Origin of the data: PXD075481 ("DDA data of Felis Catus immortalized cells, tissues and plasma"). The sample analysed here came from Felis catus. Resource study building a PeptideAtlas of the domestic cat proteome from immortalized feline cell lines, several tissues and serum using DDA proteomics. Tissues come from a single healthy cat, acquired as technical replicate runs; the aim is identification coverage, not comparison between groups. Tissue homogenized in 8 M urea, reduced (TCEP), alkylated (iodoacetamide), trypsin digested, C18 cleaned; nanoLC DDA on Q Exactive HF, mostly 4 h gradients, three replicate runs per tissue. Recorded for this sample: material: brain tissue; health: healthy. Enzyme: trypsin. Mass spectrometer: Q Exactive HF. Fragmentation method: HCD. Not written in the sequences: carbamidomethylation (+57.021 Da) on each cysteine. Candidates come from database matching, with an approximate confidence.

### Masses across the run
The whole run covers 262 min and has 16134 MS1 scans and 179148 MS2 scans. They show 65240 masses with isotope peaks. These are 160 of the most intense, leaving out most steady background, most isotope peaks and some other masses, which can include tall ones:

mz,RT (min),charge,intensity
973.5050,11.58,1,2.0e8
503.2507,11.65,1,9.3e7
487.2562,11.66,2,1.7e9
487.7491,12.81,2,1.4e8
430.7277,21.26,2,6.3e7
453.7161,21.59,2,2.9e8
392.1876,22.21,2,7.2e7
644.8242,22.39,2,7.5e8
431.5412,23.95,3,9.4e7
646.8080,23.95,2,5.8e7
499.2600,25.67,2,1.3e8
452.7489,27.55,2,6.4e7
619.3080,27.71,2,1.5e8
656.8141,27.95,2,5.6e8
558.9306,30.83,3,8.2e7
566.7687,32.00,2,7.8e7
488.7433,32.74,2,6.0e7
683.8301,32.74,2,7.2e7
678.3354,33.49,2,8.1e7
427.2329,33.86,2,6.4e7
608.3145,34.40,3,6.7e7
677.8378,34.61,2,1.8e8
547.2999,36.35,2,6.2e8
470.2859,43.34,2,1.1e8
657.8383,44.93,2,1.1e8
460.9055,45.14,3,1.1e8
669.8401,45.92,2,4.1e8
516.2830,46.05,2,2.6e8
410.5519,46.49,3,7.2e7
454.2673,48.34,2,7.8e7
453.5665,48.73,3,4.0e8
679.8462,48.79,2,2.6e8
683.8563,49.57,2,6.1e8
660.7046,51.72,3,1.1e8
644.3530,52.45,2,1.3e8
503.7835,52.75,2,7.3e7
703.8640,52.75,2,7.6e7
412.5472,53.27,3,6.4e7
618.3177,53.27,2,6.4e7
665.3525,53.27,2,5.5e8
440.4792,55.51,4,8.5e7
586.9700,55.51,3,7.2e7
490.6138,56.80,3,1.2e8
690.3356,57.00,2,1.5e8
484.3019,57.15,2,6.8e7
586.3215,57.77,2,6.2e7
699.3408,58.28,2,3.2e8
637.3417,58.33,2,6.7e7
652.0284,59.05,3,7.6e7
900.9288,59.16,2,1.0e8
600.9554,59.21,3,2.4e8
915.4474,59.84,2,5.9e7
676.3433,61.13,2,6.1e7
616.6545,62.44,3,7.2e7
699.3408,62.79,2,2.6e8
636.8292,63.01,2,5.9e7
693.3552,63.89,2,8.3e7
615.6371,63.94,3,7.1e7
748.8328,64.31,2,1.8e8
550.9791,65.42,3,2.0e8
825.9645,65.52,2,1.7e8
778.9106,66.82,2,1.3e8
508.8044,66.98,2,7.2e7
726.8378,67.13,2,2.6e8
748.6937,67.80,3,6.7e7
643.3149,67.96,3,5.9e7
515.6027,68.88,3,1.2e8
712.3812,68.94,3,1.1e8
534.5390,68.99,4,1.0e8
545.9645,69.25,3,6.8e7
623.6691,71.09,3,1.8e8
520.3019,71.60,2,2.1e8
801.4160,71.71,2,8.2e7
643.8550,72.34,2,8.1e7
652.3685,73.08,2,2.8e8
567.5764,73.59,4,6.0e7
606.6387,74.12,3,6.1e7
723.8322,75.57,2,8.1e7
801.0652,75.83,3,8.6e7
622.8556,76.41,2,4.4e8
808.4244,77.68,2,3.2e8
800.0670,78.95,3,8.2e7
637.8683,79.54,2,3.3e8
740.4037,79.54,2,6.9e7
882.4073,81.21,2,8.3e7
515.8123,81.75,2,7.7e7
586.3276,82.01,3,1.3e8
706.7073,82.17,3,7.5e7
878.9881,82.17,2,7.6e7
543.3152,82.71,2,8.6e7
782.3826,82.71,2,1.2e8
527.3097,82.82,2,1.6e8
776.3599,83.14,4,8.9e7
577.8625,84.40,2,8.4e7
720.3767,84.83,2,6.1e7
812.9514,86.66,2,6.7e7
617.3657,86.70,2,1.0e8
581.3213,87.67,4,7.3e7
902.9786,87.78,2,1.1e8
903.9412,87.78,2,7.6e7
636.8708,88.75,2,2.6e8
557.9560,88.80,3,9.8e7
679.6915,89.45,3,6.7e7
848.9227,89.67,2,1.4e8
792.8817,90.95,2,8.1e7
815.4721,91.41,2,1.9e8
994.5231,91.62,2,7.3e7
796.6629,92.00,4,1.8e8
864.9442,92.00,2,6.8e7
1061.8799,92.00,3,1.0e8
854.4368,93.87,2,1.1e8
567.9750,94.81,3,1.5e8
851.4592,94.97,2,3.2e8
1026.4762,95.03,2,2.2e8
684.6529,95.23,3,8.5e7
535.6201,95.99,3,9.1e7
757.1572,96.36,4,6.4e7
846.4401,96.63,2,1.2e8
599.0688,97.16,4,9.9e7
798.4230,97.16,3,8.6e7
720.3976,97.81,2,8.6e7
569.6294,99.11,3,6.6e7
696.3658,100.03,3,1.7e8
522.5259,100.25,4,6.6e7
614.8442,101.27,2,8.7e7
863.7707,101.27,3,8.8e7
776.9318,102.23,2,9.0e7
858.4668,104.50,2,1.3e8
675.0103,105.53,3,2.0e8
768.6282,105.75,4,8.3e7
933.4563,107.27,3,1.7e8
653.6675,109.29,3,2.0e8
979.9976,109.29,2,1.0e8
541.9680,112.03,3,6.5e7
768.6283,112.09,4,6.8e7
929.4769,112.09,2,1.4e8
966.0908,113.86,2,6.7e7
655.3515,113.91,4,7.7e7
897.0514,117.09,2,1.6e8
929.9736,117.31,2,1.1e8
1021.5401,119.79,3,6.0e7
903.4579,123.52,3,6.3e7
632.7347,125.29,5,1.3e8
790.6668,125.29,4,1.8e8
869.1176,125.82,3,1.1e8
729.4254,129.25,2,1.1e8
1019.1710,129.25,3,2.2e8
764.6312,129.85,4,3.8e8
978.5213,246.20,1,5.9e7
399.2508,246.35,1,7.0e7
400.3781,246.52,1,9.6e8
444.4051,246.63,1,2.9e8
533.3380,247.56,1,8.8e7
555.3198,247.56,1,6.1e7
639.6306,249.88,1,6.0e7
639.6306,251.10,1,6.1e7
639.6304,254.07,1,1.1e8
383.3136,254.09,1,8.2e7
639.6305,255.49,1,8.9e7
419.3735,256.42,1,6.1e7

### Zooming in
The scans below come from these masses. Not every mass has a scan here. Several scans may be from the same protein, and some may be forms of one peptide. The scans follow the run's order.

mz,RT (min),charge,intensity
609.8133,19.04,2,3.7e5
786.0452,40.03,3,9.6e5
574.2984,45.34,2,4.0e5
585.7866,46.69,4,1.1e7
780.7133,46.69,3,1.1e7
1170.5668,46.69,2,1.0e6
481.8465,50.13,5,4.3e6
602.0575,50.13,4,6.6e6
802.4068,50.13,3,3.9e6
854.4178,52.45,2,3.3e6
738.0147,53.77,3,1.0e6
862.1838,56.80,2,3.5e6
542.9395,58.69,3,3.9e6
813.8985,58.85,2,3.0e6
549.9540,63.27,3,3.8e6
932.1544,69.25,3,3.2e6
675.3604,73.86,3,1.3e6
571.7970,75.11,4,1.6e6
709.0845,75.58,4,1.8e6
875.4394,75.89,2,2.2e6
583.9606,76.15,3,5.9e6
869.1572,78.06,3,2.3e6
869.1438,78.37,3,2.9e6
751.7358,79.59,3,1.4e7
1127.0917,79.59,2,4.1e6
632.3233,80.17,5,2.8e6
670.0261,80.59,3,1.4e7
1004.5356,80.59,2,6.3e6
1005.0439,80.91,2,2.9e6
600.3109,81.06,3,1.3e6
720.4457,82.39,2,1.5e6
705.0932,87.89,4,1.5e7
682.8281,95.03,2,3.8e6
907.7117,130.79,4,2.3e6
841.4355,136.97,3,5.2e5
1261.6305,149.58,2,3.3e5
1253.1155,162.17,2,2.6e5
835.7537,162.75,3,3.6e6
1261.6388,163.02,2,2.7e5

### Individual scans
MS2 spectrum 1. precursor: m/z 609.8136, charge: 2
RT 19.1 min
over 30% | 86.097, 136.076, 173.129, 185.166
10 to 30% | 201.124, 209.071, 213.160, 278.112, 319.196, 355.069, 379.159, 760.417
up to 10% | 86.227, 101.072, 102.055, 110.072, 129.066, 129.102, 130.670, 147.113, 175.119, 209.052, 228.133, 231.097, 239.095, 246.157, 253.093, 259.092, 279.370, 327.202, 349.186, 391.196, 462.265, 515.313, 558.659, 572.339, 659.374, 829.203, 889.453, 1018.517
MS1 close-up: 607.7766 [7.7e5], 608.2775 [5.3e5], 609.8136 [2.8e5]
What it could be:
- SLEETSGPVTAK (99%)
Assignments:
  86.097 imm(L/I)
  102.055 imm(E)
  129.102 y1-H2O
  147.113 y1
  173.129 a2
  201.124 b2
  231.097 internal ET
  259.092 internal EE
  319.196 y3
  515.313 y5
  572.339 y6
  659.374 y7
  760.417 y8
  889.453 y9
  1018.517 y10

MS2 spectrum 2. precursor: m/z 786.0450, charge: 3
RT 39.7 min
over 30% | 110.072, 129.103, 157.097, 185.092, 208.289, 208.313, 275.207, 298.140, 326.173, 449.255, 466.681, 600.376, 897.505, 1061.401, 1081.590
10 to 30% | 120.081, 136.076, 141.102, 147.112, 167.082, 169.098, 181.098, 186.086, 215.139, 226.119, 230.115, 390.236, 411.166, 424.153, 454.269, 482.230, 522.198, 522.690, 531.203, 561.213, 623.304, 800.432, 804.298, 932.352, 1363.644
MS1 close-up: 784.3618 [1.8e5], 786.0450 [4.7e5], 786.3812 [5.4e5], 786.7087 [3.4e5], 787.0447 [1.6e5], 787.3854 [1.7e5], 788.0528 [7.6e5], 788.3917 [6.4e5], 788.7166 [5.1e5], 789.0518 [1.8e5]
What it could be:
- M(ox)EFHDQQELTPSPAEPLDKK (99%)
Assignments:
  110.072 imm(H)
  120.081 imm(F)
  129.103 y1-H2O
  141.102 internal PA-CO
  147.112 y1
  157.097 internal PS-CO
  167.082 internal PS-H2O
  169.098 internal PA
  185.092 internal PS
  215.139 internal LT
  275.207 y2
  298.140 internal PAE
  326.173 internal PLD
  390.236 y3
  424.153 b3
  449.255 y8 2+
  454.269 internal PLDK
  466.681 b7 2+
  522.198 b8-H2O 2+
  522.690 b8-NH3 2+
  531.203 b8 2+
  561.213 b4
  600.376 y5
  623.304 internal PAEPLD
  804.298 b6
  897.505 y8
  932.352 b7
  1061.401 b8
  1081.590 y10

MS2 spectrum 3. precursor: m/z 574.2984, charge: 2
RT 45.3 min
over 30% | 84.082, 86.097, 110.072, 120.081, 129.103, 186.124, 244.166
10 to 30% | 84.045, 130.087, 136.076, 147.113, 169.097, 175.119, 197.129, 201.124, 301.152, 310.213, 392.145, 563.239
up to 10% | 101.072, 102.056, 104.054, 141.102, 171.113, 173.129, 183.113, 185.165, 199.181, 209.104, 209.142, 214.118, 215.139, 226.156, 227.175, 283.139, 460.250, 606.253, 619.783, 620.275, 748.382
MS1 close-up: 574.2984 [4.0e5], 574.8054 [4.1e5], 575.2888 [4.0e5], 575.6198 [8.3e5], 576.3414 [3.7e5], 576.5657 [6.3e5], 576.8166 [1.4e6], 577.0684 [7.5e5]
What it could be:
- GKDVFEDIPK (99%)
Assignments:
  84.045 imm(E-H2O)
  84.082 imm(K-NH3)
  86.097 imm(L/I)
  102.056 imm(E)
  120.081 imm(F)
  129.103 y1-H2O
  130.087 y1-NH3
  147.113 y1
  169.097 b2-NH3
  186.124 b2
  226.156 y2-H2O
  244.166 y2
  283.139 b3-H2O
  301.152 b3
  392.145 internal FED
  748.382 y6

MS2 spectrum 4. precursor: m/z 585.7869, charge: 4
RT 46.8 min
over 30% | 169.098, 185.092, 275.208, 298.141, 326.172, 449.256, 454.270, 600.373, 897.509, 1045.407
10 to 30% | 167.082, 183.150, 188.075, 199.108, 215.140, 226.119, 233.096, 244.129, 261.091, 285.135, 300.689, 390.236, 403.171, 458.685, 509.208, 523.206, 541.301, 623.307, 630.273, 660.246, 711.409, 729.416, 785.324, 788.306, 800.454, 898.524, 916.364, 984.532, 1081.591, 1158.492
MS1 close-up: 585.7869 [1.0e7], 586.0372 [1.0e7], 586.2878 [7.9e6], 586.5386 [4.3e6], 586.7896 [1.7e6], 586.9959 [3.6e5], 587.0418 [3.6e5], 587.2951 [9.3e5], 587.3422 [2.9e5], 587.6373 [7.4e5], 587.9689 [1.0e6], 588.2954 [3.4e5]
Against scan 2, the neutral mass is about 15.99 Da lighter. Recurring here: scan 2's y2, y3, y5, y8, y8 2+ and y10. Shifted by that mass, divided by the ion's charge: that scan's b6 to 788.306, b7 to 916.364, b7 2+ to 458.685, b8 to 1045.407, b8 2+ to 523.206.
What it could be:
- MEFHDQQELTPSPAEPLDKK (99%)
Assignments:
  167.082 internal PS-H2O
  169.098 internal PA
  185.092 internal PS
  199.108 internal TP
  215.140 internal LT
  233.096 a2
  244.129 internal DK
  261.091 b2
  275.208 y2
  285.135 internal FH
  298.141 internal PAE
  300.689 y5 2+
  326.172 internal PLD
  390.236 y3
  449.256 y8 2+
  454.270 internal PLDK
  458.685 b7 2+
  509.208 internal HDQQ
  523.206 b8 2+
  541.301 y10 2+
  600.373 y5
  623.307 internal PAEPLD
  630.273 b10 2+
  660.246 b5
  711.409 y6-H2O
  729.416 y6
  788.306 b6
  800.454 y7
  897.509 y8
  916.364 b7
  984.532 y9
  1045.407 b8
  1081.591 y10
  1158.492 b9

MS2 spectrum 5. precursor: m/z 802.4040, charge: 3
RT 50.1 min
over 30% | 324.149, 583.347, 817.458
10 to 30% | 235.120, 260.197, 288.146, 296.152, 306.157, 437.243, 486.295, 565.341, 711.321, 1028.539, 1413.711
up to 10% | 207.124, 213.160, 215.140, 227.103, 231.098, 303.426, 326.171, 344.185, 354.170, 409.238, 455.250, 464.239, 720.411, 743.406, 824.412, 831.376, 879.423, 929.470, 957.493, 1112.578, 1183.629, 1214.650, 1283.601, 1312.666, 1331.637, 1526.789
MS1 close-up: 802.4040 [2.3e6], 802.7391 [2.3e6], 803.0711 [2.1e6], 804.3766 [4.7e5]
What it could be:
- APHWTSAQLTEASAHPHPPEIK (99%)
Assignments:
  207.124 internal PH-CO
  215.140 internal LT
  227.103 internal PE
  231.098 internal TE
  235.120 internal PH
  260.197 y2
  288.146 b3-H2O
  296.152 internal HW-CO
  306.157 b3
  324.149 internal HW
  326.171 internal LTE-H2O
  344.185 internal LTE
  409.238 y7 2+
  437.243 internal PPEI
  486.295 y4
  565.341 y5-H2O
  583.347 y5
  720.411 y6
  817.458 y7
  879.423 b8
  957.493 y18 2+
  1112.578 y10
  1183.629 y11
  1312.666 y12
  1413.711 y13
  1526.789 y14

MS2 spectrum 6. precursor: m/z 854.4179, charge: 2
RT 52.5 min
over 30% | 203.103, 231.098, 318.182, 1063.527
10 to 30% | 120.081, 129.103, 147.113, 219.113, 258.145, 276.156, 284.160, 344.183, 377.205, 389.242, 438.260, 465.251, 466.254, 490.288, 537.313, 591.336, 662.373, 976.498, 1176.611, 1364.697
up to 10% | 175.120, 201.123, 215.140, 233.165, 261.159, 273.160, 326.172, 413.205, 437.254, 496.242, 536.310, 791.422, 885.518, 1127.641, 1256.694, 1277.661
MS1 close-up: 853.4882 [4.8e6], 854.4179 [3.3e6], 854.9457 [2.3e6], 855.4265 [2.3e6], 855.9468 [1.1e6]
What it could be:
- TEISTLSGQEATLTEK (90%)
Assignments:
  129.103 y1-H2O
  147.113 y1
  201.123 internal IS
  203.103 a2
  215.140 internal TL
  231.098 b2
  258.145 y2-H2O
  276.156 y2
  326.172 b3-H2O
  344.183 b3
  377.205 y3
  413.205 b4-H2O
  490.288 y4
  591.336 y5
  662.373 y6
  791.422 y7
  976.498 y9
  1063.527 y10
  1176.611 y11
  1277.661 y12
  1364.697 y13

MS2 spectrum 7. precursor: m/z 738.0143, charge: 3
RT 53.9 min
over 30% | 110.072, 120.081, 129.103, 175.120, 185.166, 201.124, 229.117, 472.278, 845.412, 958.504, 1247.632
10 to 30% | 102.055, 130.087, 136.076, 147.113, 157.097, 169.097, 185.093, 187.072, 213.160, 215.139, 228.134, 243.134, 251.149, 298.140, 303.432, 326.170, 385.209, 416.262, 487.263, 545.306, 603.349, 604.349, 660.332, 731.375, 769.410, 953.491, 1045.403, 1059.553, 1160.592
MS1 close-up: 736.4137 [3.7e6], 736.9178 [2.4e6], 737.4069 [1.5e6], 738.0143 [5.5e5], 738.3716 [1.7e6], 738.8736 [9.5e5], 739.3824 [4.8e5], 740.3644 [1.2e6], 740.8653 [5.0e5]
Against scan 4, the neutral mass is about 128.10 Da lighter. Shared peaks include scan 4's b8. Moved by the same mass, divided by the ion's charge: scan 4's y2 to 147.113 (y1 here), y5 to 472.278 (y4 here), y8 to 769.410 (y7 here), y8 2+ to 385.209 (y7 2+ here), y10 to 953.491 (y9 here).
What it could be:
- MEFHDQQELTPSPAEPLDK (90%)
Assignments:
  102.055 imm(E)
  110.072 imm(H)
  120.081 imm(F)
  129.103 y1-H2O
  130.087 y1-NH3
  147.113 y1
  298.140 internal PAE
  326.170 internal PLD
  385.209 y7 2+
  472.278 y4
  769.410 y7
  953.491 y9
  1045.403 b8

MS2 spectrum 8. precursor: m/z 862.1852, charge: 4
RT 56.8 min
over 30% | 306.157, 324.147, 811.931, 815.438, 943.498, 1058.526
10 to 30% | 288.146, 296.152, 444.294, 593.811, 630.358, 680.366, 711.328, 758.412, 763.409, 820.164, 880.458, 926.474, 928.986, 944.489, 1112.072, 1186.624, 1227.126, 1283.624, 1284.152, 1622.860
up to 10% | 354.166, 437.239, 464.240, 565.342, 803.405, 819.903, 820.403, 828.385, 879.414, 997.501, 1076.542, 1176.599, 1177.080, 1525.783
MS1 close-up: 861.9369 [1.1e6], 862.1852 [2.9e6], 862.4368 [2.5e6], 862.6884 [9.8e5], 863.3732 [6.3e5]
What it could be:
- APHWTSAQLTEASAHPHPPEIKDQGGAGEGLVR via the M+1 peak (99%)
Assignments:
  288.146 b3-H2O
  296.152 internal HW-CO
  306.157 b3
  324.147 internal HW
  437.239 internal PPEI
  444.294 y4
  593.811 y12 2+
  630.358 y6
  680.366 internal PPEIKD
  758.412 y8
  763.409 y15 2+
  803.405 y16-NH3 2+
  811.931 y16 2+
  815.438 y9
  879.414 b8
  880.458 y17 2+
  926.474 y10-NH3
  928.986 y18 2+
  943.498 y10
  997.501 y19 2+
  1058.526 y11
  1076.542 y21 2+
  1112.072 y22 2+
  1176.599 y23 2+
  1186.624 y12
  1227.126 y24 2+
  1525.783 y15
  1622.860 y16

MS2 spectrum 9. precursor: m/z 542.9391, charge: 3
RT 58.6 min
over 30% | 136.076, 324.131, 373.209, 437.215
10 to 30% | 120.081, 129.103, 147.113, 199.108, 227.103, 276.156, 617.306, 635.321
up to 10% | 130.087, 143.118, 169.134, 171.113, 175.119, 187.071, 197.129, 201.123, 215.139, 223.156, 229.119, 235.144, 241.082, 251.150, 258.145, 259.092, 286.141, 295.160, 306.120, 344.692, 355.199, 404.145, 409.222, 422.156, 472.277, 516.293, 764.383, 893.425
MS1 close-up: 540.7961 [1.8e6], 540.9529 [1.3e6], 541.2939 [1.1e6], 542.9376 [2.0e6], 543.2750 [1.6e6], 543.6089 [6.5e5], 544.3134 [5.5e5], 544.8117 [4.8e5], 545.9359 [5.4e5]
What it could be:
- DAHIPTVEEYVPEK (99%)
Assignments:
  129.103 y1-H2O
  130.087 y1-NH3
  136.076 imm(Y)
  147.113 y1
  169.134 internal VP-CO
  171.113 internal PT-CO
  187.071 b2
  197.129 internal VP
  199.108 internal PT
  201.123 internal TV
  223.156 internal HI-CO
  227.103 internal PE
  229.119 internal VE
  241.082 internal EE-H2O
  251.150 internal HI
  258.145 y2-H2O
  259.092 internal EE
  276.156 y2
  306.120 b3-H2O
  324.131 b3
  355.199 y3-H2O
  373.209 y3
  404.145 internal EEY-H2O
  409.222 a4
  422.156 internal EEY
  437.215 b4
  472.277 y4
  617.306 b6-H2O
  635.321 b6
  764.383 y6
  893.425 y7

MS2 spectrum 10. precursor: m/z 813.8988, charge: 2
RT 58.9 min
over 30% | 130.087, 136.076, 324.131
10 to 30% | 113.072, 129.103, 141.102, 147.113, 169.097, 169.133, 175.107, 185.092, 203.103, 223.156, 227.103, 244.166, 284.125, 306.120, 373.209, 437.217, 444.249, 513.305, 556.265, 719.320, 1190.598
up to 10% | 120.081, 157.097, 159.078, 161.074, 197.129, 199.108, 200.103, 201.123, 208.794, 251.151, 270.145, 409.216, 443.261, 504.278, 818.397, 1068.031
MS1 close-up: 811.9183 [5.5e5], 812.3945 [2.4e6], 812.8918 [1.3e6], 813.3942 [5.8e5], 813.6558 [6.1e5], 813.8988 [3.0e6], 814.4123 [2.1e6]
Same neutral mass as scan 9, in a different charge state and at about the same time. Recurring here: scan 9's b3, b4, y1 and y3.
What it could be:
- DAHIPTVEEYVPEK (90%)
Assignments:
  129.103 y1-H2O
  130.087 y1-NH3
  136.076 imm(Y)
  147.113 y1
  159.078 a2
  169.133 internal VP-CO
  197.129 internal VP
  199.108 internal PT
  201.123 internal TV
  223.156 internal HI-CO
  227.103 internal PE
  251.151 internal HI
  306.120 b3-H2O
  324.131 b3
  373.209 y3
  437.217 b4
  556.265 internal PTVEE
  1190.598 y10

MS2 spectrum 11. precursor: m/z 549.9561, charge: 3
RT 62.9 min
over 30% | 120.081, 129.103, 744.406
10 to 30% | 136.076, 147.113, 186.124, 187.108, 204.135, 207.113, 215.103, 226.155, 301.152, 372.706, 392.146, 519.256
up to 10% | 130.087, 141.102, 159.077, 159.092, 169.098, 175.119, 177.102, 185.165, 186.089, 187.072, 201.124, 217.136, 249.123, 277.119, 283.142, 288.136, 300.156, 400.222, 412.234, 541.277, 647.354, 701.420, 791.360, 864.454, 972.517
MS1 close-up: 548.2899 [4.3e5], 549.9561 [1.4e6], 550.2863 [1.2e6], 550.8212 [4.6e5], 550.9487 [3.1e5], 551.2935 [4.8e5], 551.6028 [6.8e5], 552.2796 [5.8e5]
Compared with scan 3, this peptide measures about 500.26 Da heavier. Recurring here: that scan's b2, b3 and y1.
What it could be:
- GKDVFEDIPKWEGK (99%)
Assignments:
  120.081 imm(F)
  129.103 y1-H2O
  130.087 y1-NH3
  147.113 y1
  159.077 internal EG-CO
  159.092 imm(W)
  169.098 b2-NH3
  186.124 b2
  187.072 internal EG
  187.108 y2-NH3
  204.135 y2
  215.103 internal DV
  226.155 internal PK
  249.123 internal FE-CO
  277.119 internal FE
  283.142 b3-H2O
  301.152 b3
  372.706 y6 2+
  392.146 internal FED
  400.222 b4
  412.234 internal PKW
  519.256 y4
  541.277 internal PKWE
  647.354 y5
  744.406 y6
  791.360 b7
  972.517 y8

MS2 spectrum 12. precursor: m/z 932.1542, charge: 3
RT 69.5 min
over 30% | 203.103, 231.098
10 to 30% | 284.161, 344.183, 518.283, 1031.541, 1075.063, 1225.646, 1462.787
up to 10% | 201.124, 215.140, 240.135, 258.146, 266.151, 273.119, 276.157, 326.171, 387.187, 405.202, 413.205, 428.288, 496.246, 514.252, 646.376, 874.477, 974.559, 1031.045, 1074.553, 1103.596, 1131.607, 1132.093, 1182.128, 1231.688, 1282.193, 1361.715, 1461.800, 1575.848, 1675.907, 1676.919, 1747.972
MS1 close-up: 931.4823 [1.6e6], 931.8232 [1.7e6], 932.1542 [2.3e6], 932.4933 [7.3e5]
What it could be:
- TEISTLSGQ(deam)EATLTEKESQLKLEEK via the M+1 peak (70%)
- TEISTLSGQEATLTEKESQLKLEEK via the M+2 peak (15%)
- something else (15%)
Assignments for the leading candidate:
  201.124 internal IS
  203.103 y3 2+
  215.140 internal TL
  231.098 b2
  258.146 y2-H2O
  276.157 y2
  326.171 b3-H2O
  344.183 b3
  387.187 y3-H2O
  405.202 y3
  413.205 b4-H2O
  514.252 b5-H2O
  518.283 y4
  646.376 y5
  974.559 y8
  1031.541 y18 2+
  1074.553 b20 2+
  1075.063 y19 2+
  1103.596 y9
  1131.607 y20 2+
  1182.128 y21 2+
  1225.646 y22 2+
  1231.688 y10
  1282.193 y23 2+
  1461.800 y12
  1675.907 y14
  1676.919 y14 13C

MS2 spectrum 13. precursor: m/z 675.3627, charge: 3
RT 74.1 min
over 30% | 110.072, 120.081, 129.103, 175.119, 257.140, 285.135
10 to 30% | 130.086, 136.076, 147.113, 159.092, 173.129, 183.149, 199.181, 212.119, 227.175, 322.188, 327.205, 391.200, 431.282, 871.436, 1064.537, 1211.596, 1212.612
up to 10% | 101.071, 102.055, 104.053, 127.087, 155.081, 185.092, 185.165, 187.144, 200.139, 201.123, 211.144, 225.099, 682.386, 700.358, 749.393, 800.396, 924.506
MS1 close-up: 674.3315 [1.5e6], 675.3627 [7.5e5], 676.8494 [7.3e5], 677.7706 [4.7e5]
What it could be:
- KDEWGLAAPISPGPLTPM(ox)K (60%)
- something else (40%)
Assignments:
  102.055 imm(E)
  104.053 imm(M)
  129.103 y1-H2O
  130.086 y1-NH3
  147.113 y1
  159.092 imm(W)
  327.205 y3-CH4SO
  391.200 y3
  800.396 b7
  871.436 b8
  1064.537 b10-NH3

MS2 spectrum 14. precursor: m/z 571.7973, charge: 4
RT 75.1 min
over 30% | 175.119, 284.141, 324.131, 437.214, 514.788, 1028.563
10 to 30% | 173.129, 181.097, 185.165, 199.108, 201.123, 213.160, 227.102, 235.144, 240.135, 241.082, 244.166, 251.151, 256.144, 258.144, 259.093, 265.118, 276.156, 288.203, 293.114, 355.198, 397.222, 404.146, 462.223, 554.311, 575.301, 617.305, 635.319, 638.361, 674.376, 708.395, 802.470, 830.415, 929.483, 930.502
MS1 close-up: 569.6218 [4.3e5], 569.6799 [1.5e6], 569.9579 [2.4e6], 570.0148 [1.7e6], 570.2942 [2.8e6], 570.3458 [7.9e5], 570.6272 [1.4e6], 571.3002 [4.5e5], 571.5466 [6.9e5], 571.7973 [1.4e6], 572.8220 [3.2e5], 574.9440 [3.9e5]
What it could be:
- DAHIPTVEEYVPEKVLGEEK via the M+2 peak (90%)
Assignments:
  173.129 internal TV-CO
  181.097 internal PT-H2O
  185.165 internal VL-CO
  199.108 internal PT
  201.123 internal TV
  213.160 internal VL
  227.102 internal PE
  241.082 internal EE-H2O
  251.151 internal HI
  258.144 y2-H2O
  259.093 internal EE
  265.118 internal EY-CO
  276.156 y2
  293.114 internal EY
  324.131 b3
  355.198 internal PEK
  437.214 b4
  462.223 y4
  514.788 y9 2+
  575.301 y5
  617.305 b6-H2O
  635.319 b6
  674.376 y6
  802.470 y7
  1028.563 y9

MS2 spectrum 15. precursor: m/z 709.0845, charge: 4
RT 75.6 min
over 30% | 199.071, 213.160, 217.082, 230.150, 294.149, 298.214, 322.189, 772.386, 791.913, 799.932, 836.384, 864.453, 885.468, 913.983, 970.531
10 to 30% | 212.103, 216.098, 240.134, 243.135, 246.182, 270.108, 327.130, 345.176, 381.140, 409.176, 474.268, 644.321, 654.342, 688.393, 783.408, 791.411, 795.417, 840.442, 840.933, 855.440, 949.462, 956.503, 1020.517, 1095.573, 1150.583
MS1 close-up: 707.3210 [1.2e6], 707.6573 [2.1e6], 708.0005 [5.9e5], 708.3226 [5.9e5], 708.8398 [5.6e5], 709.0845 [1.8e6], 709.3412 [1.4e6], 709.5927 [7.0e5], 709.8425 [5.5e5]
What it could be:
- DTQGTEEEKAPTALFGHALGAGLEDM(ox)K via the M+1 peak (55%)
- DTQ(deam)GTEEEKAPTALFGHALGAGLEDM(ox)K (5%)
- something else (40%)
Assignments for the leading candidate:
  199.071 b2-H2O
  217.082 b2
  230.150 y2-CH4SO
  294.149 y2
  322.189 internal HAL
  327.130 b3-H2O
  345.176 y3-CH4SO
  409.176 y3
  772.386 y8-CH4SO
  836.384 y8
  885.468 y9-CH4SO
  949.462 y9
  956.503 y10-CH4SO
  1020.517 y10
  1150.583 y12-CH4SO

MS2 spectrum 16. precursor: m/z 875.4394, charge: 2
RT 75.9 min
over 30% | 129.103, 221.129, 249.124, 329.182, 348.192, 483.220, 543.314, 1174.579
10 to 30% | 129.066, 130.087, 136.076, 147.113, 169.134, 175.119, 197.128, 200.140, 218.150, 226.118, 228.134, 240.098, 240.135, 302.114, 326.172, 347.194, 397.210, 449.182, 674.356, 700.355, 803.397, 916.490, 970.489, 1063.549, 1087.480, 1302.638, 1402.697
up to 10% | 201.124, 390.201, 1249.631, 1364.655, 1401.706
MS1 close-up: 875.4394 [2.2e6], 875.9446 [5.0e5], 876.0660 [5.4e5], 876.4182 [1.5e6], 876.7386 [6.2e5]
What it could be:
- EQKDWFIEMPVEAK (99%)
Assignments:
  129.103 y1-H2O
  130.087 y1-NH3
  147.113 y1
  200.140 y2-H2O
  201.124 y2-NH3
  218.150 y2
  240.098 b2-H2O
  326.172 internal PVE
  329.182 y3-H2O
  347.194 y3
  390.201 internal FIE
  397.210 internal PVEA
  449.182 internal DWF
  483.220 b4-H2O
  543.314 y5
  674.356 y6
  803.397 y7
  916.490 y8
  1063.549 y9
  1249.631 y10
  1364.655 y11

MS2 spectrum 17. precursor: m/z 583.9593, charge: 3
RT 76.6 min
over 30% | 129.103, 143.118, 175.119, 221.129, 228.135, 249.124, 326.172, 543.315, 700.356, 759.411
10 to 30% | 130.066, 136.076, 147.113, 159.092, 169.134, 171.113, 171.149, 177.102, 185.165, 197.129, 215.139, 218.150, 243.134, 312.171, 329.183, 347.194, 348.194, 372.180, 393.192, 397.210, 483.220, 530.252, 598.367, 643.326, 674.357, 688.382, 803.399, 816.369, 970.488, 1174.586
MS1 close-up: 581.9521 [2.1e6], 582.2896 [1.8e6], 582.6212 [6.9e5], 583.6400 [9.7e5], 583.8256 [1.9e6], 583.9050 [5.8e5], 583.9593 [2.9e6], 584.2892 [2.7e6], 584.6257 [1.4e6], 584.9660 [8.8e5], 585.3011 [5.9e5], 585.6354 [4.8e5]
Same neutral mass as scan 16, in a different charge state. Shared peaks include that scan's y1, y2, y3, y5, y6 and y7.
What it could be:
- EQKDWFIEMPVEAK (90%)
Assignments:
  129.103 y1-H2O
  147.113 y1
  159.092 imm(W)
  218.150 y2
  326.172 internal PVE
  329.183 y3-H2O
  347.194 y3
  397.210 internal PVEA
  483.220 b4-H2O
  543.315 y5
  674.357 y6
  803.399 y7
  816.369 b6-H2O

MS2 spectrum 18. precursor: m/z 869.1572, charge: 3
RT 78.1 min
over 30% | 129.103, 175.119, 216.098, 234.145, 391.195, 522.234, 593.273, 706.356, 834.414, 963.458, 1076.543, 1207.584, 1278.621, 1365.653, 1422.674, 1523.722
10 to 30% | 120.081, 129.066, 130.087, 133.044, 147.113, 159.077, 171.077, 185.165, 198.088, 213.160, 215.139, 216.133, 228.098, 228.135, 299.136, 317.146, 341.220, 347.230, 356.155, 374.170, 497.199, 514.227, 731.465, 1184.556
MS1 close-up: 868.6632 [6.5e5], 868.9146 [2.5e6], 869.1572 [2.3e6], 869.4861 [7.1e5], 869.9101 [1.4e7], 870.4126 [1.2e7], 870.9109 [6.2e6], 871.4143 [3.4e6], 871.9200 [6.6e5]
What it could be:
- IVQVVTAEAVAVLKGEQEKEAEHK (60%)
- something else (40%)
Assignments:
  129.103 y1-H2O
  130.087 y1-NH3
  147.113 y1
  185.165 a2
  213.160 b2
  341.220 b3
  1184.556 y10
Likely co-fragmented peptide: TNTGSAMLEQIAMSER/2 at m/z 869.91, with y1 175.119, b2 216.098, b3 317.146, b4 374.170, y3 391.195, y4 522.234, y5 593.273, y6 706.356, y7 834.414, y8 963.458, y9 1076.543, y10 1207.584, y11 1278.621, y12 1365.653, y13 1422.674, y14 1523.722

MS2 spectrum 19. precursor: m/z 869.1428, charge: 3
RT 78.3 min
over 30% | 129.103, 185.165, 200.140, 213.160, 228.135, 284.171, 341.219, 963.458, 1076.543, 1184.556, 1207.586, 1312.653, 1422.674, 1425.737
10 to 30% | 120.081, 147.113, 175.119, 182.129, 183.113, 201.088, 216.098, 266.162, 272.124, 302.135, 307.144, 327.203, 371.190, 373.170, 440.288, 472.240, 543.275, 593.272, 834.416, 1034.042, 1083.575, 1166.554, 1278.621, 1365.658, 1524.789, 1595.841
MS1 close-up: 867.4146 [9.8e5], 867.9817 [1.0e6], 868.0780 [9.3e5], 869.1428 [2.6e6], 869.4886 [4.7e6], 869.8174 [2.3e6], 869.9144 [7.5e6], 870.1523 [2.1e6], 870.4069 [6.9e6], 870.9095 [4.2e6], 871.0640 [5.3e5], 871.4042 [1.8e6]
What it could be:
- IVQVVTAEAVAVLKGEQEKEAEHK (90%)
Assignments:
  129.103 y1-H2O
  147.113 y1
  185.165 a2
  200.140 internal VQ-CO
  201.088 internal AE
  213.160 b2
  228.135 internal VQ
  266.162 y2-H2O
  272.124 internal AEA
  284.171 y2
  302.135 internal TAE
  327.203 internal VQV
  341.219 b3
  371.190 internal AEAV
  373.170 internal TAEA
  440.288 b4
  1034.042 y19 2+
  1083.575 y20 2+
  1166.554 y10-H2O
  1184.556 y10
  1312.653 y11
  1425.737 y12
  1595.841 y14
Likely co-fragmented peptide: TNTGSAMLEQIAMSER/2 at m/z 869.91, with y1 175.119, b2 216.098, y5 593.272, y7 834.416, y8 963.458, y9 1076.543, y10 1207.586, y11 1278.621, y12 1365.658, y13 1422.674

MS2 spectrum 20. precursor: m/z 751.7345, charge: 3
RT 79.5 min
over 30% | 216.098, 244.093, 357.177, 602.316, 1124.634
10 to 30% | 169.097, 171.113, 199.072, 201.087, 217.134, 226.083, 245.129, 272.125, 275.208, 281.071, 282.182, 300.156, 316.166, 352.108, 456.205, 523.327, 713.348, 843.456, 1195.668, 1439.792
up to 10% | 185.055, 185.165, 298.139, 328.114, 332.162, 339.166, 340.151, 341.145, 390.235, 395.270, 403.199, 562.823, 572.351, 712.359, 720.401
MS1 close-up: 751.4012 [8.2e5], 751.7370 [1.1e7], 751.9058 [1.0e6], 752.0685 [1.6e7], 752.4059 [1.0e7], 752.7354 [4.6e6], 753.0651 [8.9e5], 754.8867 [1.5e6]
What it could be:
- NEIVAEASPFAPALLQPDDKK (90%)
Assignments:
  169.097 internal AP
  171.113 internal VA
  201.087 internal AE
  216.098 a2
  217.134 internal PF-CO
  226.083 b2-H2O
  244.093 b2
  245.129 internal PF
  272.125 internal AEA
  275.208 y2
  282.182 internal PAL
  300.156 internal VAE
  316.166 internal PFA
  328.114 internal PDD
  332.162 internal SPF
  339.166 b3-H2O
  340.151 b3-NH3
  341.145 internal QPD
  357.177 b3
  390.235 y3
  403.199 internal ASPF
  523.327 internal PALLQ
  562.823 y10 2+
  602.316 y5
  712.359 y6-H2O
  713.348 y6-NH3
  720.401 y13 2+
  843.456 y7
  1124.634 y10
  1195.668 y11
  1439.792 y13

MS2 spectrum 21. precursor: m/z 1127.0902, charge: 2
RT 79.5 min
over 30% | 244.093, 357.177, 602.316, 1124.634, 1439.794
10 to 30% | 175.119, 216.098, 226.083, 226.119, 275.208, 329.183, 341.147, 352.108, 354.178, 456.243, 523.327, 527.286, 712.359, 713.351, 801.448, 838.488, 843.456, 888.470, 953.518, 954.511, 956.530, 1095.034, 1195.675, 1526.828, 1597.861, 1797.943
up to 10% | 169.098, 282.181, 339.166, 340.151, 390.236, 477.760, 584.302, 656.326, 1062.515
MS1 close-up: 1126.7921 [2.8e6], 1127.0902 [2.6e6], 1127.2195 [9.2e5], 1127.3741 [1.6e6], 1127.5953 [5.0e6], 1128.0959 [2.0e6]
Same neutral mass as scan 20, in a different charge state and at about the same time. The peaks in common include that scan's b3, y2, y3, y5, y7, y10, y11 and y13.
What it could be:
- NEIVAEASPFAPALLQPDDKK (99%)
Assignments:
  169.098 internal AP
  216.098 a2
  226.083 b2-H2O
  226.119 internal QP
  244.093 b2
  275.208 y2
  282.181 internal PAL
  329.183 a3
  339.166 b3-H2O
  340.151 b3-NH3
  341.147 internal QPD
  357.177 b3
  390.236 y3
  456.243 b4
  523.327 internal PALLQ
  527.286 b5
  584.302 y5-H2O
  602.316 y5
  656.326 b6
  712.359 y6-H2O
  713.351 y6-NH3
  843.456 y7
  1124.634 y10
  1195.675 y11
  1439.794 y13
  1526.828 y14
  1597.861 y15
  1797.943 y17

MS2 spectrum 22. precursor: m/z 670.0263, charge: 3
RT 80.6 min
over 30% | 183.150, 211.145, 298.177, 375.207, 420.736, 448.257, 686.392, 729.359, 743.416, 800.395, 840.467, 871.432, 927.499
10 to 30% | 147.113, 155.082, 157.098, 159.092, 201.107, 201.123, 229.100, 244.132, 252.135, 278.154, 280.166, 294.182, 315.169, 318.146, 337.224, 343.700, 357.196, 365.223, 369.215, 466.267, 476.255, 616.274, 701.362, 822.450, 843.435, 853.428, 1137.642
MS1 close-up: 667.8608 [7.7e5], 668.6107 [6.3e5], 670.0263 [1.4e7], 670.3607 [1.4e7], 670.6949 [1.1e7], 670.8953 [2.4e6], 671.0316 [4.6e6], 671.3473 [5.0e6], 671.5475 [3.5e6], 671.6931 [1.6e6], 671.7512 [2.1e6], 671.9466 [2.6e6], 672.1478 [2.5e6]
What it could be:
- KDEWGLAAPISPGPLTPMK (99%)
Assignments:
  147.113 y1
  155.082 internal PG
  159.092 imm(W)
  183.150 internal PI-CO
  201.107 internal PM-CO
  201.123 internal IS
  211.145 internal PI
  229.100 internal PM
  244.132 b2
  252.135 internal PGP
  278.154 y2
  280.166 internal PIS-H2O
  298.177 internal PIS
  343.700 y6 2+
  357.196 y3-H2O
  369.215 internal APIS
  375.207 y3
  420.736 y8 2+
  466.267 internal PGPLT
  476.255 y4
  616.274 b5
  686.392 y6
  701.362 b14-H2O 2+
  729.359 b6
  743.416 y7
  800.395 b7
  822.450 y8-H2O
  840.467 y8
  843.435 a8
  853.428 b8-H2O
  871.432 b8
  927.499 y9
  1137.642 y11

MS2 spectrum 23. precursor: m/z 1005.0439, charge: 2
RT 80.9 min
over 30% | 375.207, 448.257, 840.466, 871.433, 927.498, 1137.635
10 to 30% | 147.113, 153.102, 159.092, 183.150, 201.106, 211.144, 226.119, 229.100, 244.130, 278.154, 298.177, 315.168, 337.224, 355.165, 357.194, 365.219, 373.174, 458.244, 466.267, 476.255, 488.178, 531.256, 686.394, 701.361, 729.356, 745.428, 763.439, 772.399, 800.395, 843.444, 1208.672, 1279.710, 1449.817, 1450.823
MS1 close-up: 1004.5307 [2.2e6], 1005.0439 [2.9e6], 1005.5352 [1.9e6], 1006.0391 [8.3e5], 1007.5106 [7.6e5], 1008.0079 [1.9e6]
What it could be:
- KDEWGLAAPISPGPLTPMK via the M+1 peak (99%)
Assignments:
  147.113 y1
  159.092 imm(W)
  183.150 internal PI-CO
  201.106 internal PM-CO
  211.144 internal PI
  226.119 b2-H2O
  229.100 internal PM
  244.130 b2
  278.154 y2
  298.177 internal PIS
  355.165 b3-H2O
  357.194 y3-H2O
  365.219 internal PGPL
  373.174 b3
  375.207 y3
  458.244 y4-H2O
  466.267 internal PGPLT
  476.255 y4
  488.178 internal DEWG
  686.394 y6
  701.361 b14-H2O 2+
  729.356 b6
  772.399 a7
  800.395 b7
  840.466 y8
  871.433 b8
  927.498 y9
  1137.635 y11
  1208.672 y12
  1279.710 y13
  1449.817 y15
  1450.823 y15 13C

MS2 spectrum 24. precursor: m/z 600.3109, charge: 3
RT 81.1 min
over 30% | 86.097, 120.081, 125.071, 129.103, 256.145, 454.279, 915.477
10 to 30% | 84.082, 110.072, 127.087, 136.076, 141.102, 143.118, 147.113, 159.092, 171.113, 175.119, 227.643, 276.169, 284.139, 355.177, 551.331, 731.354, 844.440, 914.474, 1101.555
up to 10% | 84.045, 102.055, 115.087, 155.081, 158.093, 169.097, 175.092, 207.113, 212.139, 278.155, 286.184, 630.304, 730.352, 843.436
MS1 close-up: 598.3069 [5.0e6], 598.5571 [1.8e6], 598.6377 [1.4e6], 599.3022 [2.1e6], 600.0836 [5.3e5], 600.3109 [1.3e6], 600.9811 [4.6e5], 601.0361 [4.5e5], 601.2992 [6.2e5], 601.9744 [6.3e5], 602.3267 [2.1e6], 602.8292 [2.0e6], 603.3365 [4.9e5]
What it could be:
- APTALFGHALGAGLEDMK (60%)
- something else (40%)
Assignments:
  84.045 imm(E-H2O)
  84.082 imm(K-NH3)
  86.097 imm(L/I)
  102.055 imm(E)
  110.072 imm(H)
  120.081 imm(F)
  129.103 y1-H2O
  141.102 a2
  147.113 y1
  169.097 b2
  278.155 y2
  915.477 y9-H2O

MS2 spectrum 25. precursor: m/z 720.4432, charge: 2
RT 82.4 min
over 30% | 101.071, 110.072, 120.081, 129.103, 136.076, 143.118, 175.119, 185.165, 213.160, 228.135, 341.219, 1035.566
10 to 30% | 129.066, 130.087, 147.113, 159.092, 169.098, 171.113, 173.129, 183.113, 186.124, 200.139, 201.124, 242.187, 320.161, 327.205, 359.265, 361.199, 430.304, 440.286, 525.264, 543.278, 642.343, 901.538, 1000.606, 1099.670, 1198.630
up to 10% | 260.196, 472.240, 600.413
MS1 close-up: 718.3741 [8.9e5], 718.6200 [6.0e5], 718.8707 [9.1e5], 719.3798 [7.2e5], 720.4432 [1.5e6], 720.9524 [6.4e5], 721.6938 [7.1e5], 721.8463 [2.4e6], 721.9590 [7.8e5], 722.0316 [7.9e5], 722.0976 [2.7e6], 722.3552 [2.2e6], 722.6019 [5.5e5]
Relative to scan 19, this peptide measures about 1165.53 Da lighter. Shared peaks include that scan's b2, b3, b4 and y1. Shifted by that mass: that scan's y12 to 260.196 (y2 here), y14 to 430.304 (y4 here).
What it could be:
- IVQVVTAEAVAVLK (99%)
Assignments:
  101.071 imm(Q)
  129.103 y1-H2O
  130.087 y1-NH3
  147.113 y1
  185.165 a2
  213.160 b2
  242.187 y2-H2O
  260.196 y2
  327.205 internal VQV
  341.219 b3
  359.265 y3
  430.304 y4
  440.286 b4
  600.413 y6
  901.538 y9
  1000.606 y10
  1099.670 y11

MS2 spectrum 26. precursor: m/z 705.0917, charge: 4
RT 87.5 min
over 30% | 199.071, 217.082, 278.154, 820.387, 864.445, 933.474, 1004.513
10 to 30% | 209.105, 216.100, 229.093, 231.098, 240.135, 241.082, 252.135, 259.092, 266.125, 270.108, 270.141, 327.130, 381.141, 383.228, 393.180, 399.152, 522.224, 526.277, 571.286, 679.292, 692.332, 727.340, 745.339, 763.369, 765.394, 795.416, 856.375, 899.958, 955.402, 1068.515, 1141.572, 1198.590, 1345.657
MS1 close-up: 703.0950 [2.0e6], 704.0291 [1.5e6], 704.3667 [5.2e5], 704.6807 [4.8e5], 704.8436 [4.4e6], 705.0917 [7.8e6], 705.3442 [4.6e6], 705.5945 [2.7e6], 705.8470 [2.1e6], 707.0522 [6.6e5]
What it could be:
- DTQGTEEEKAPTALFGHALGAGLEDMK via the M+1 peak (95%)
Assignments:
  199.071 b2-H2O
  209.105 internal HA
  217.082 b2
  231.098 internal TE
  241.082 internal EE-H2O
  259.092 internal EE
  266.125 internal GHA
  278.154 y2
  327.130 b3-H2O
  383.228 internal PTAL
  393.180 y3
  522.224 y4
  571.286 y11 2+
  692.332 y6
  727.340 b14-H2O 2+
  763.369 y7
  765.394 y15 2+
  820.387 y8
  864.445 y17 2+
  899.958 y18 2+
  933.474 y9
  1004.513 y10
  1141.572 y11
  1198.590 y12
  1345.657 y13

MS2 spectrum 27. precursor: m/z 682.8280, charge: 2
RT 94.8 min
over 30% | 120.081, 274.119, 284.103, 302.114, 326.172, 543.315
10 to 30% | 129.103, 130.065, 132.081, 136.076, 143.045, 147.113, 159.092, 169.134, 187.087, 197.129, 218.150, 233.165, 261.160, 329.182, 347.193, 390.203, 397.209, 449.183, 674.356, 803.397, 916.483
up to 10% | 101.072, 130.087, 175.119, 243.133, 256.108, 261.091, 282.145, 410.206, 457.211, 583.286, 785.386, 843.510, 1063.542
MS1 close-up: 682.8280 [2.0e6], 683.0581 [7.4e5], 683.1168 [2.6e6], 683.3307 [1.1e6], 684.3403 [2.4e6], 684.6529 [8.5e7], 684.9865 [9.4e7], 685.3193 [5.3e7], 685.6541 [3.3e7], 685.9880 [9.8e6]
Against scan 17, the neutral mass is about 385.21 Da lighter. The peaks in common include scan 17's y1, y2, y3, y5, y6 and y7.
What it could be:
- DWFIEMPVEAK (99%)
Assignments:
  120.081 imm(F)
  129.103 y1-H2O
  130.087 y1-NH3
  147.113 y1
  159.092 imm(W)
  169.134 internal PV-CO
  197.129 internal PV
  218.150 y2
  233.165 internal FI-CO
  243.133 internal IE
  261.091 internal EM
  261.160 internal FI
  274.119 a2
  284.103 b2-H2O
  302.114 b2
  326.172 internal PVE
  329.182 y3-H2O
  347.193 y3
  390.203 internal FIE
  397.209 internal PVEA
  449.183 b3
  457.211 internal EMPV
  543.315 y5
  674.356 y6
  785.386 y7-H2O
  803.397 y7
  916.483 y8
  1063.542 y9

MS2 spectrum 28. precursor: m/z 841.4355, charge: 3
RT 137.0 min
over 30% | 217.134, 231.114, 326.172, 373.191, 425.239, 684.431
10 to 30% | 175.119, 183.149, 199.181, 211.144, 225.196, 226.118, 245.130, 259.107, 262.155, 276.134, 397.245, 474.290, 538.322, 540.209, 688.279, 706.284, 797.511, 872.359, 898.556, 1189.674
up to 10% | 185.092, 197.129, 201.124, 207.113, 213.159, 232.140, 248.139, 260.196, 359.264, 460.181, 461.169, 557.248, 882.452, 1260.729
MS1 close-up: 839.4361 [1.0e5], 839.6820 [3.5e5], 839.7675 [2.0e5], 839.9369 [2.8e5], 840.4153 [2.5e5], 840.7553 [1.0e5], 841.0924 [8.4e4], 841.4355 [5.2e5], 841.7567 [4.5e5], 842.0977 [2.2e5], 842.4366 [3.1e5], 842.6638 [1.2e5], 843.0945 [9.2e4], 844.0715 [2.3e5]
What it could be:
- QFDSPMPSPFQAGSFTLPLDVIK (90%)
Assignments:
  248.139 a2
  259.107 b2-NH3
  260.196 y2
  276.134 b2
  326.172 internal PLD
  359.264 y3
  425.239 internal PLDV
  460.181 b4-H2O
  461.169 b4-NH3
  474.290 y4
  538.322 internal PLDVI
  684.431 y6
  688.279 b6-H2O
  706.284 b6
  797.511 y7
  872.359 b8-H2O
  898.556 y8
  1189.674 y11

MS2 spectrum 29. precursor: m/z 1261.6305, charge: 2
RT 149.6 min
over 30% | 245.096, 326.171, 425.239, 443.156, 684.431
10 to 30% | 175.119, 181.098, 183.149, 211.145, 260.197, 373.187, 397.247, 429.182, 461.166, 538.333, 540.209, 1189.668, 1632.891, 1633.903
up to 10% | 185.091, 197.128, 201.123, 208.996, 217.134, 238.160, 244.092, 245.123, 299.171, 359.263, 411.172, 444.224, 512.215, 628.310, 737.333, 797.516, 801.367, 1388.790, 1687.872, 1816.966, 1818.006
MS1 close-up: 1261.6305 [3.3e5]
The same neutral mass as scan 28, at another charge, but 13 min later. Shared peaks include that scan's y2, y3, y6, y7 and y11.
What it could be:
- QFDSPMPSPFQAGSFTLPLDVIK (90%)
Assignments:
  260.197 y2
  326.171 internal PLD
  359.263 y3
  373.187 internal PFQ
  425.239 internal PLDV
  444.224 internal PFQA
  461.166 b4-NH3
  628.310 internal PSPFQA
  684.431 y6
  797.516 y7
  1189.668 y11
  1388.790 y13
  1632.891 y15
  1633.903 y15 13C
  1816.966 y17

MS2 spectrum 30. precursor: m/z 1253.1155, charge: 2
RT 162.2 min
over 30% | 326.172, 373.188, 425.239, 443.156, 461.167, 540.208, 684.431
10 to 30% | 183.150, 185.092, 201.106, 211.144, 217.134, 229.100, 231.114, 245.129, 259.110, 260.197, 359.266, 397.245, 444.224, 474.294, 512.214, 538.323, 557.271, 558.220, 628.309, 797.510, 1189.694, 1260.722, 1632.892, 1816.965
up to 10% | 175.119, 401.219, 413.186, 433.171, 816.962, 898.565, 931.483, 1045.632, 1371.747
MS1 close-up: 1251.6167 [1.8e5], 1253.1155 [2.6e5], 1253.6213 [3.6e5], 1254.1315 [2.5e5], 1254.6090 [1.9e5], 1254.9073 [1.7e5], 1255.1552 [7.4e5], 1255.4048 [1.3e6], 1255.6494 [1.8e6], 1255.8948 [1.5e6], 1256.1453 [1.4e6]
Against scan 29, the neutral mass is about 17.03 Da lighter. The peaks in common include that scan's y2, y3, y6, y7, y11, y15 and y17.
What it could be:
- (pyro)-QFDSPMPSPFQAGSFTLPLDVIK (99%)
Assignments:
  183.150 internal LP-CO
  185.092 internal SP
  201.106 internal PM-CO
  211.144 internal LP
  217.134 internal PF-CO
  229.100 internal PM
  231.114 a2
  245.129 internal PF
  259.110 b2
  260.197 y2
  326.172 internal PLD
  359.266 y3
  373.188 internal PFQ
  413.186 internal SPMP
  425.239 internal PLDV
  433.171 a4
  443.156 b4-H2O
  444.224 internal PFQA
  461.167 b4
  474.294 y4
  538.323 internal PLDVI
  540.208 b5-H2O
  557.271 internal PSPFQ
  558.220 b5
  628.309 internal PSPFQA
  684.431 y6
  797.510 y7
  816.962 y15 2+
  898.565 y8
  1045.632 y9
  1189.694 y11
  1260.722 y12
  1371.747 y13-NH3
  1632.892 y15
  1816.965 y17

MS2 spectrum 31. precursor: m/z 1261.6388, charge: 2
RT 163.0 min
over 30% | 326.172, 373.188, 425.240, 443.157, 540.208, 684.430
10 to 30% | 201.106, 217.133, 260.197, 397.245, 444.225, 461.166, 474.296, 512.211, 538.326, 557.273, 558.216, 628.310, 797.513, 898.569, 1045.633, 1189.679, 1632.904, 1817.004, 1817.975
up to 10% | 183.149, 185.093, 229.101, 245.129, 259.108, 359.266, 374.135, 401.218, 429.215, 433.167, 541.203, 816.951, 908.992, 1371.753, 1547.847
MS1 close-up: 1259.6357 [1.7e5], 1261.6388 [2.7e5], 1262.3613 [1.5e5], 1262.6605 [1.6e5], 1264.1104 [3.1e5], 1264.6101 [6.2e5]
The same precursor as scan 29, but 13 min later. Shared peaks include that scan's y2, y3, y6, y7, y11, y15 and y17.
What it could be:
- QFDSPMPSPFQAGSFTLPLDVIK (90%)
Assignments:
  185.093 internal SP
  201.106 internal PM-CO
  217.133 internal PF-CO
  229.101 internal PM
  245.129 internal PF
  259.108 b2-NH3
  260.197 y2
  326.172 internal PLD
  359.266 y3
  373.188 internal PFQ
  374.135 b3-NH3
  425.240 internal PLDV
  429.215 internal PSPF
  444.225 internal PFQA
  461.166 b4-NH3
  474.296 y4
  538.326 internal PLDVI
  557.273 internal PSPFQ
  558.216 b5-NH3
  628.310 internal PSPFQA
  684.430 y6
  797.513 y7
  816.951 y15 2+
  898.569 y8
  908.992 y17 2+
  1045.633 y9
  1189.679 y11
  1371.753 y13-NH3
  1632.904 y15
  1817.004 y17

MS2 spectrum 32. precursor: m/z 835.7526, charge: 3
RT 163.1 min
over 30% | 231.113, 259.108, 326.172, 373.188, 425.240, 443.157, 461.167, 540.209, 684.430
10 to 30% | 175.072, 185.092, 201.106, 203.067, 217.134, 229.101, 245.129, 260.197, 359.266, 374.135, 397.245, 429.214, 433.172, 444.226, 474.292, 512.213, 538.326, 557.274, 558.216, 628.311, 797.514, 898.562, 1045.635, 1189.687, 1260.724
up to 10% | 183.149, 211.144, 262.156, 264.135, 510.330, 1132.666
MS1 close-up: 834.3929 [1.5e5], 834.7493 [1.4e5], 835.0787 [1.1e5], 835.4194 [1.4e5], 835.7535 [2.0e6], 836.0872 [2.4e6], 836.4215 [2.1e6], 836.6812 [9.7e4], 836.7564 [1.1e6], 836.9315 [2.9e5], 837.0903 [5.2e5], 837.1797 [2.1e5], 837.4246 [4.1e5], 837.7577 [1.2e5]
The same neutral mass as scan 30, in a different charge state. The peaks in common include scan 30's y3, y4, y6, y7, y8, y9, y11 and y12.
What it could be:
- (pyro)-QFDSPMPSPFQAGSFTLPLDVIK (99%)
Assignments:
  175.072 internal DS-CO
  183.149 internal LP-CO
  185.092 internal SP
  201.106 internal PM-CO
  203.067 internal DS
  211.144 internal LP
  217.134 internal PF-CO
  229.101 internal PM
  231.113 a2
  245.129 internal PF
  259.108 b2
  260.197 y2
  326.172 internal PLD
  359.266 y3
  373.188 internal PFQ
  374.135 b3
  425.240 internal PLDV
  429.214 internal PSPF
  433.172 a4
  443.157 b4-H2O
  444.226 internal PFQA
  461.167 b4
  474.292 y4
  538.326 internal PLDVI
  540.209 b5-H2O
  557.274 internal PSPFQ
  558.216 b5
  628.311 internal PSPFQA
  684.430 y6
  797.514 y7
  898.562 y8
  1045.635 y9
  1132.666 y10
  1189.687 y11
  1260.724 y12

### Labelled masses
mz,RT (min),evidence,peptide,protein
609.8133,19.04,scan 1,SLEETSGPVTAK,MAP2
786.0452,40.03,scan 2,M(ox)EFHDQQELTPSPAEPLDKK,MAP2
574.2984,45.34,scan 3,GKDVFEDIPK,MAP2
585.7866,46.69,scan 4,MEFHDQQELTPSPAEPLDKK,MAP2
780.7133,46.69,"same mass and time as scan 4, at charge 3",MEFHDQQELTPSPAEPLDKK,MAP2
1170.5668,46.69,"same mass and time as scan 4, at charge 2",MEFHDQQELTPSPAEPLDKK,MAP2
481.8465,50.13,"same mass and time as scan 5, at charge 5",APHWTSAQLTEASAHPHPPEIK,MAP2
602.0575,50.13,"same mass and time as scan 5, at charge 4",APHWTSAQLTEASAHPHPPEIK,MAP2
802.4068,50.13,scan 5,APHWTSAQLTEASAHPHPPEIK,MAP2
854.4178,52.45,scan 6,TEISTLSGQEATLTEK,MAP2
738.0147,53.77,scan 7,MEFHDQQELTPSPAEPLDK,MAP2
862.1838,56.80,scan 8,APHWTSAQLTEASAHPHPPEIKDQGGAGEGLVR via the M+1 peak,MAP2
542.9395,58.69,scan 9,DAHIPTVEEYVPEK,MAP2
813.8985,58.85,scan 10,DAHIPTVEEYVPEK,MAP2
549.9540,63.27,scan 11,GKDVFEDIPKWEGK,MAP2
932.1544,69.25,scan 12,TEISTLSGQ(deam)EATLTEKESQLKLEEK via the M+1 peak (uncertain),MAP2
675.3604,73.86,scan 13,KDEWGLAAPISPGPLTPM(ox)K (uncertain),"MAP2, if the peptide is right"
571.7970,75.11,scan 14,DAHIPTVEEYVPEKVLGEEK via the M+2 peak,MAP2
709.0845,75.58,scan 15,DTQGTEEEKAPTALFGHALGAGLEDM(ox)K via the M+1 peak (uncertain),"MAP2, if the peptide is right"
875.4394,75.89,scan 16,EQKDWFIEMPVEAK,MAP2
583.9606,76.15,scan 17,EQKDWFIEMPVEAK,MAP2
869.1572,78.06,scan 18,IVQVVTAEAVAVLKGEQEKEAEHK (uncertain),"MAP2, if the peptide is right"
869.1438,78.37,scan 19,IVQVVTAEAVAVLKGEQEKEAEHK,MAP2
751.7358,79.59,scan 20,NEIVAEASPFAPALLQPDDKK,MAP2
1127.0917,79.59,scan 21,NEIVAEASPFAPALLQPDDKK,MAP2
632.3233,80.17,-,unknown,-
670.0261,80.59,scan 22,KDEWGLAAPISPGPLTPMK,MAP2
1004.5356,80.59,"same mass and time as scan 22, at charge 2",KDEWGLAAPISPGPLTPMK,MAP2
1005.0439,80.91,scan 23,KDEWGLAAPISPGPLTPMK via the M+1 peak,MAP2
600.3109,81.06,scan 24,APTALFGHALGAGLEDMK (uncertain),"MAP2, if the peptide is right"
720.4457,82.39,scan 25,IVQVVTAEAVAVLK,MAP2
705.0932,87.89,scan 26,DTQGTEEEKAPTALFGHALGAGLEDMK via the M+1 peak,MAP2
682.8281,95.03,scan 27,DWFIEMPVEAK,MAP2
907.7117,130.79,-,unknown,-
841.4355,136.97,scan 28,QFDSPMPSPFQAGSFTLPLDVIK,MAP2
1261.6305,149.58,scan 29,QFDSPMPSPFQAGSFTLPLDVIK,MAP2
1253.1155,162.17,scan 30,(pyro)-QFDSPMPSPFQAGSFTLPLDVIK,MAP2
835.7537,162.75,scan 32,(pyro)-QFDSPMPSPFQAGSFTLPLDVIK,MAP2
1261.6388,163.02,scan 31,QFDSPMPSPFQAGSFTLPLDVIK,MAP2

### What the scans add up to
- Scans 1, 2, 3, 4, 5, 6, 7, 8, 9, 10, 11, 12, 14, 16, 17, 19, 20, 21, 22, 23, 25, 26, 27, 28, 29, 30, 31 and 32: 19 peptides of Microtubule-associated protein (MAP2, A0ABI7YUH5). These scans cover residues 11-43, 94-117, 322-341, 375-401, 424-526, 556-575 and 586-610 of its 2001 residues. Scans 13, 15, 18 and 24 may belong here too.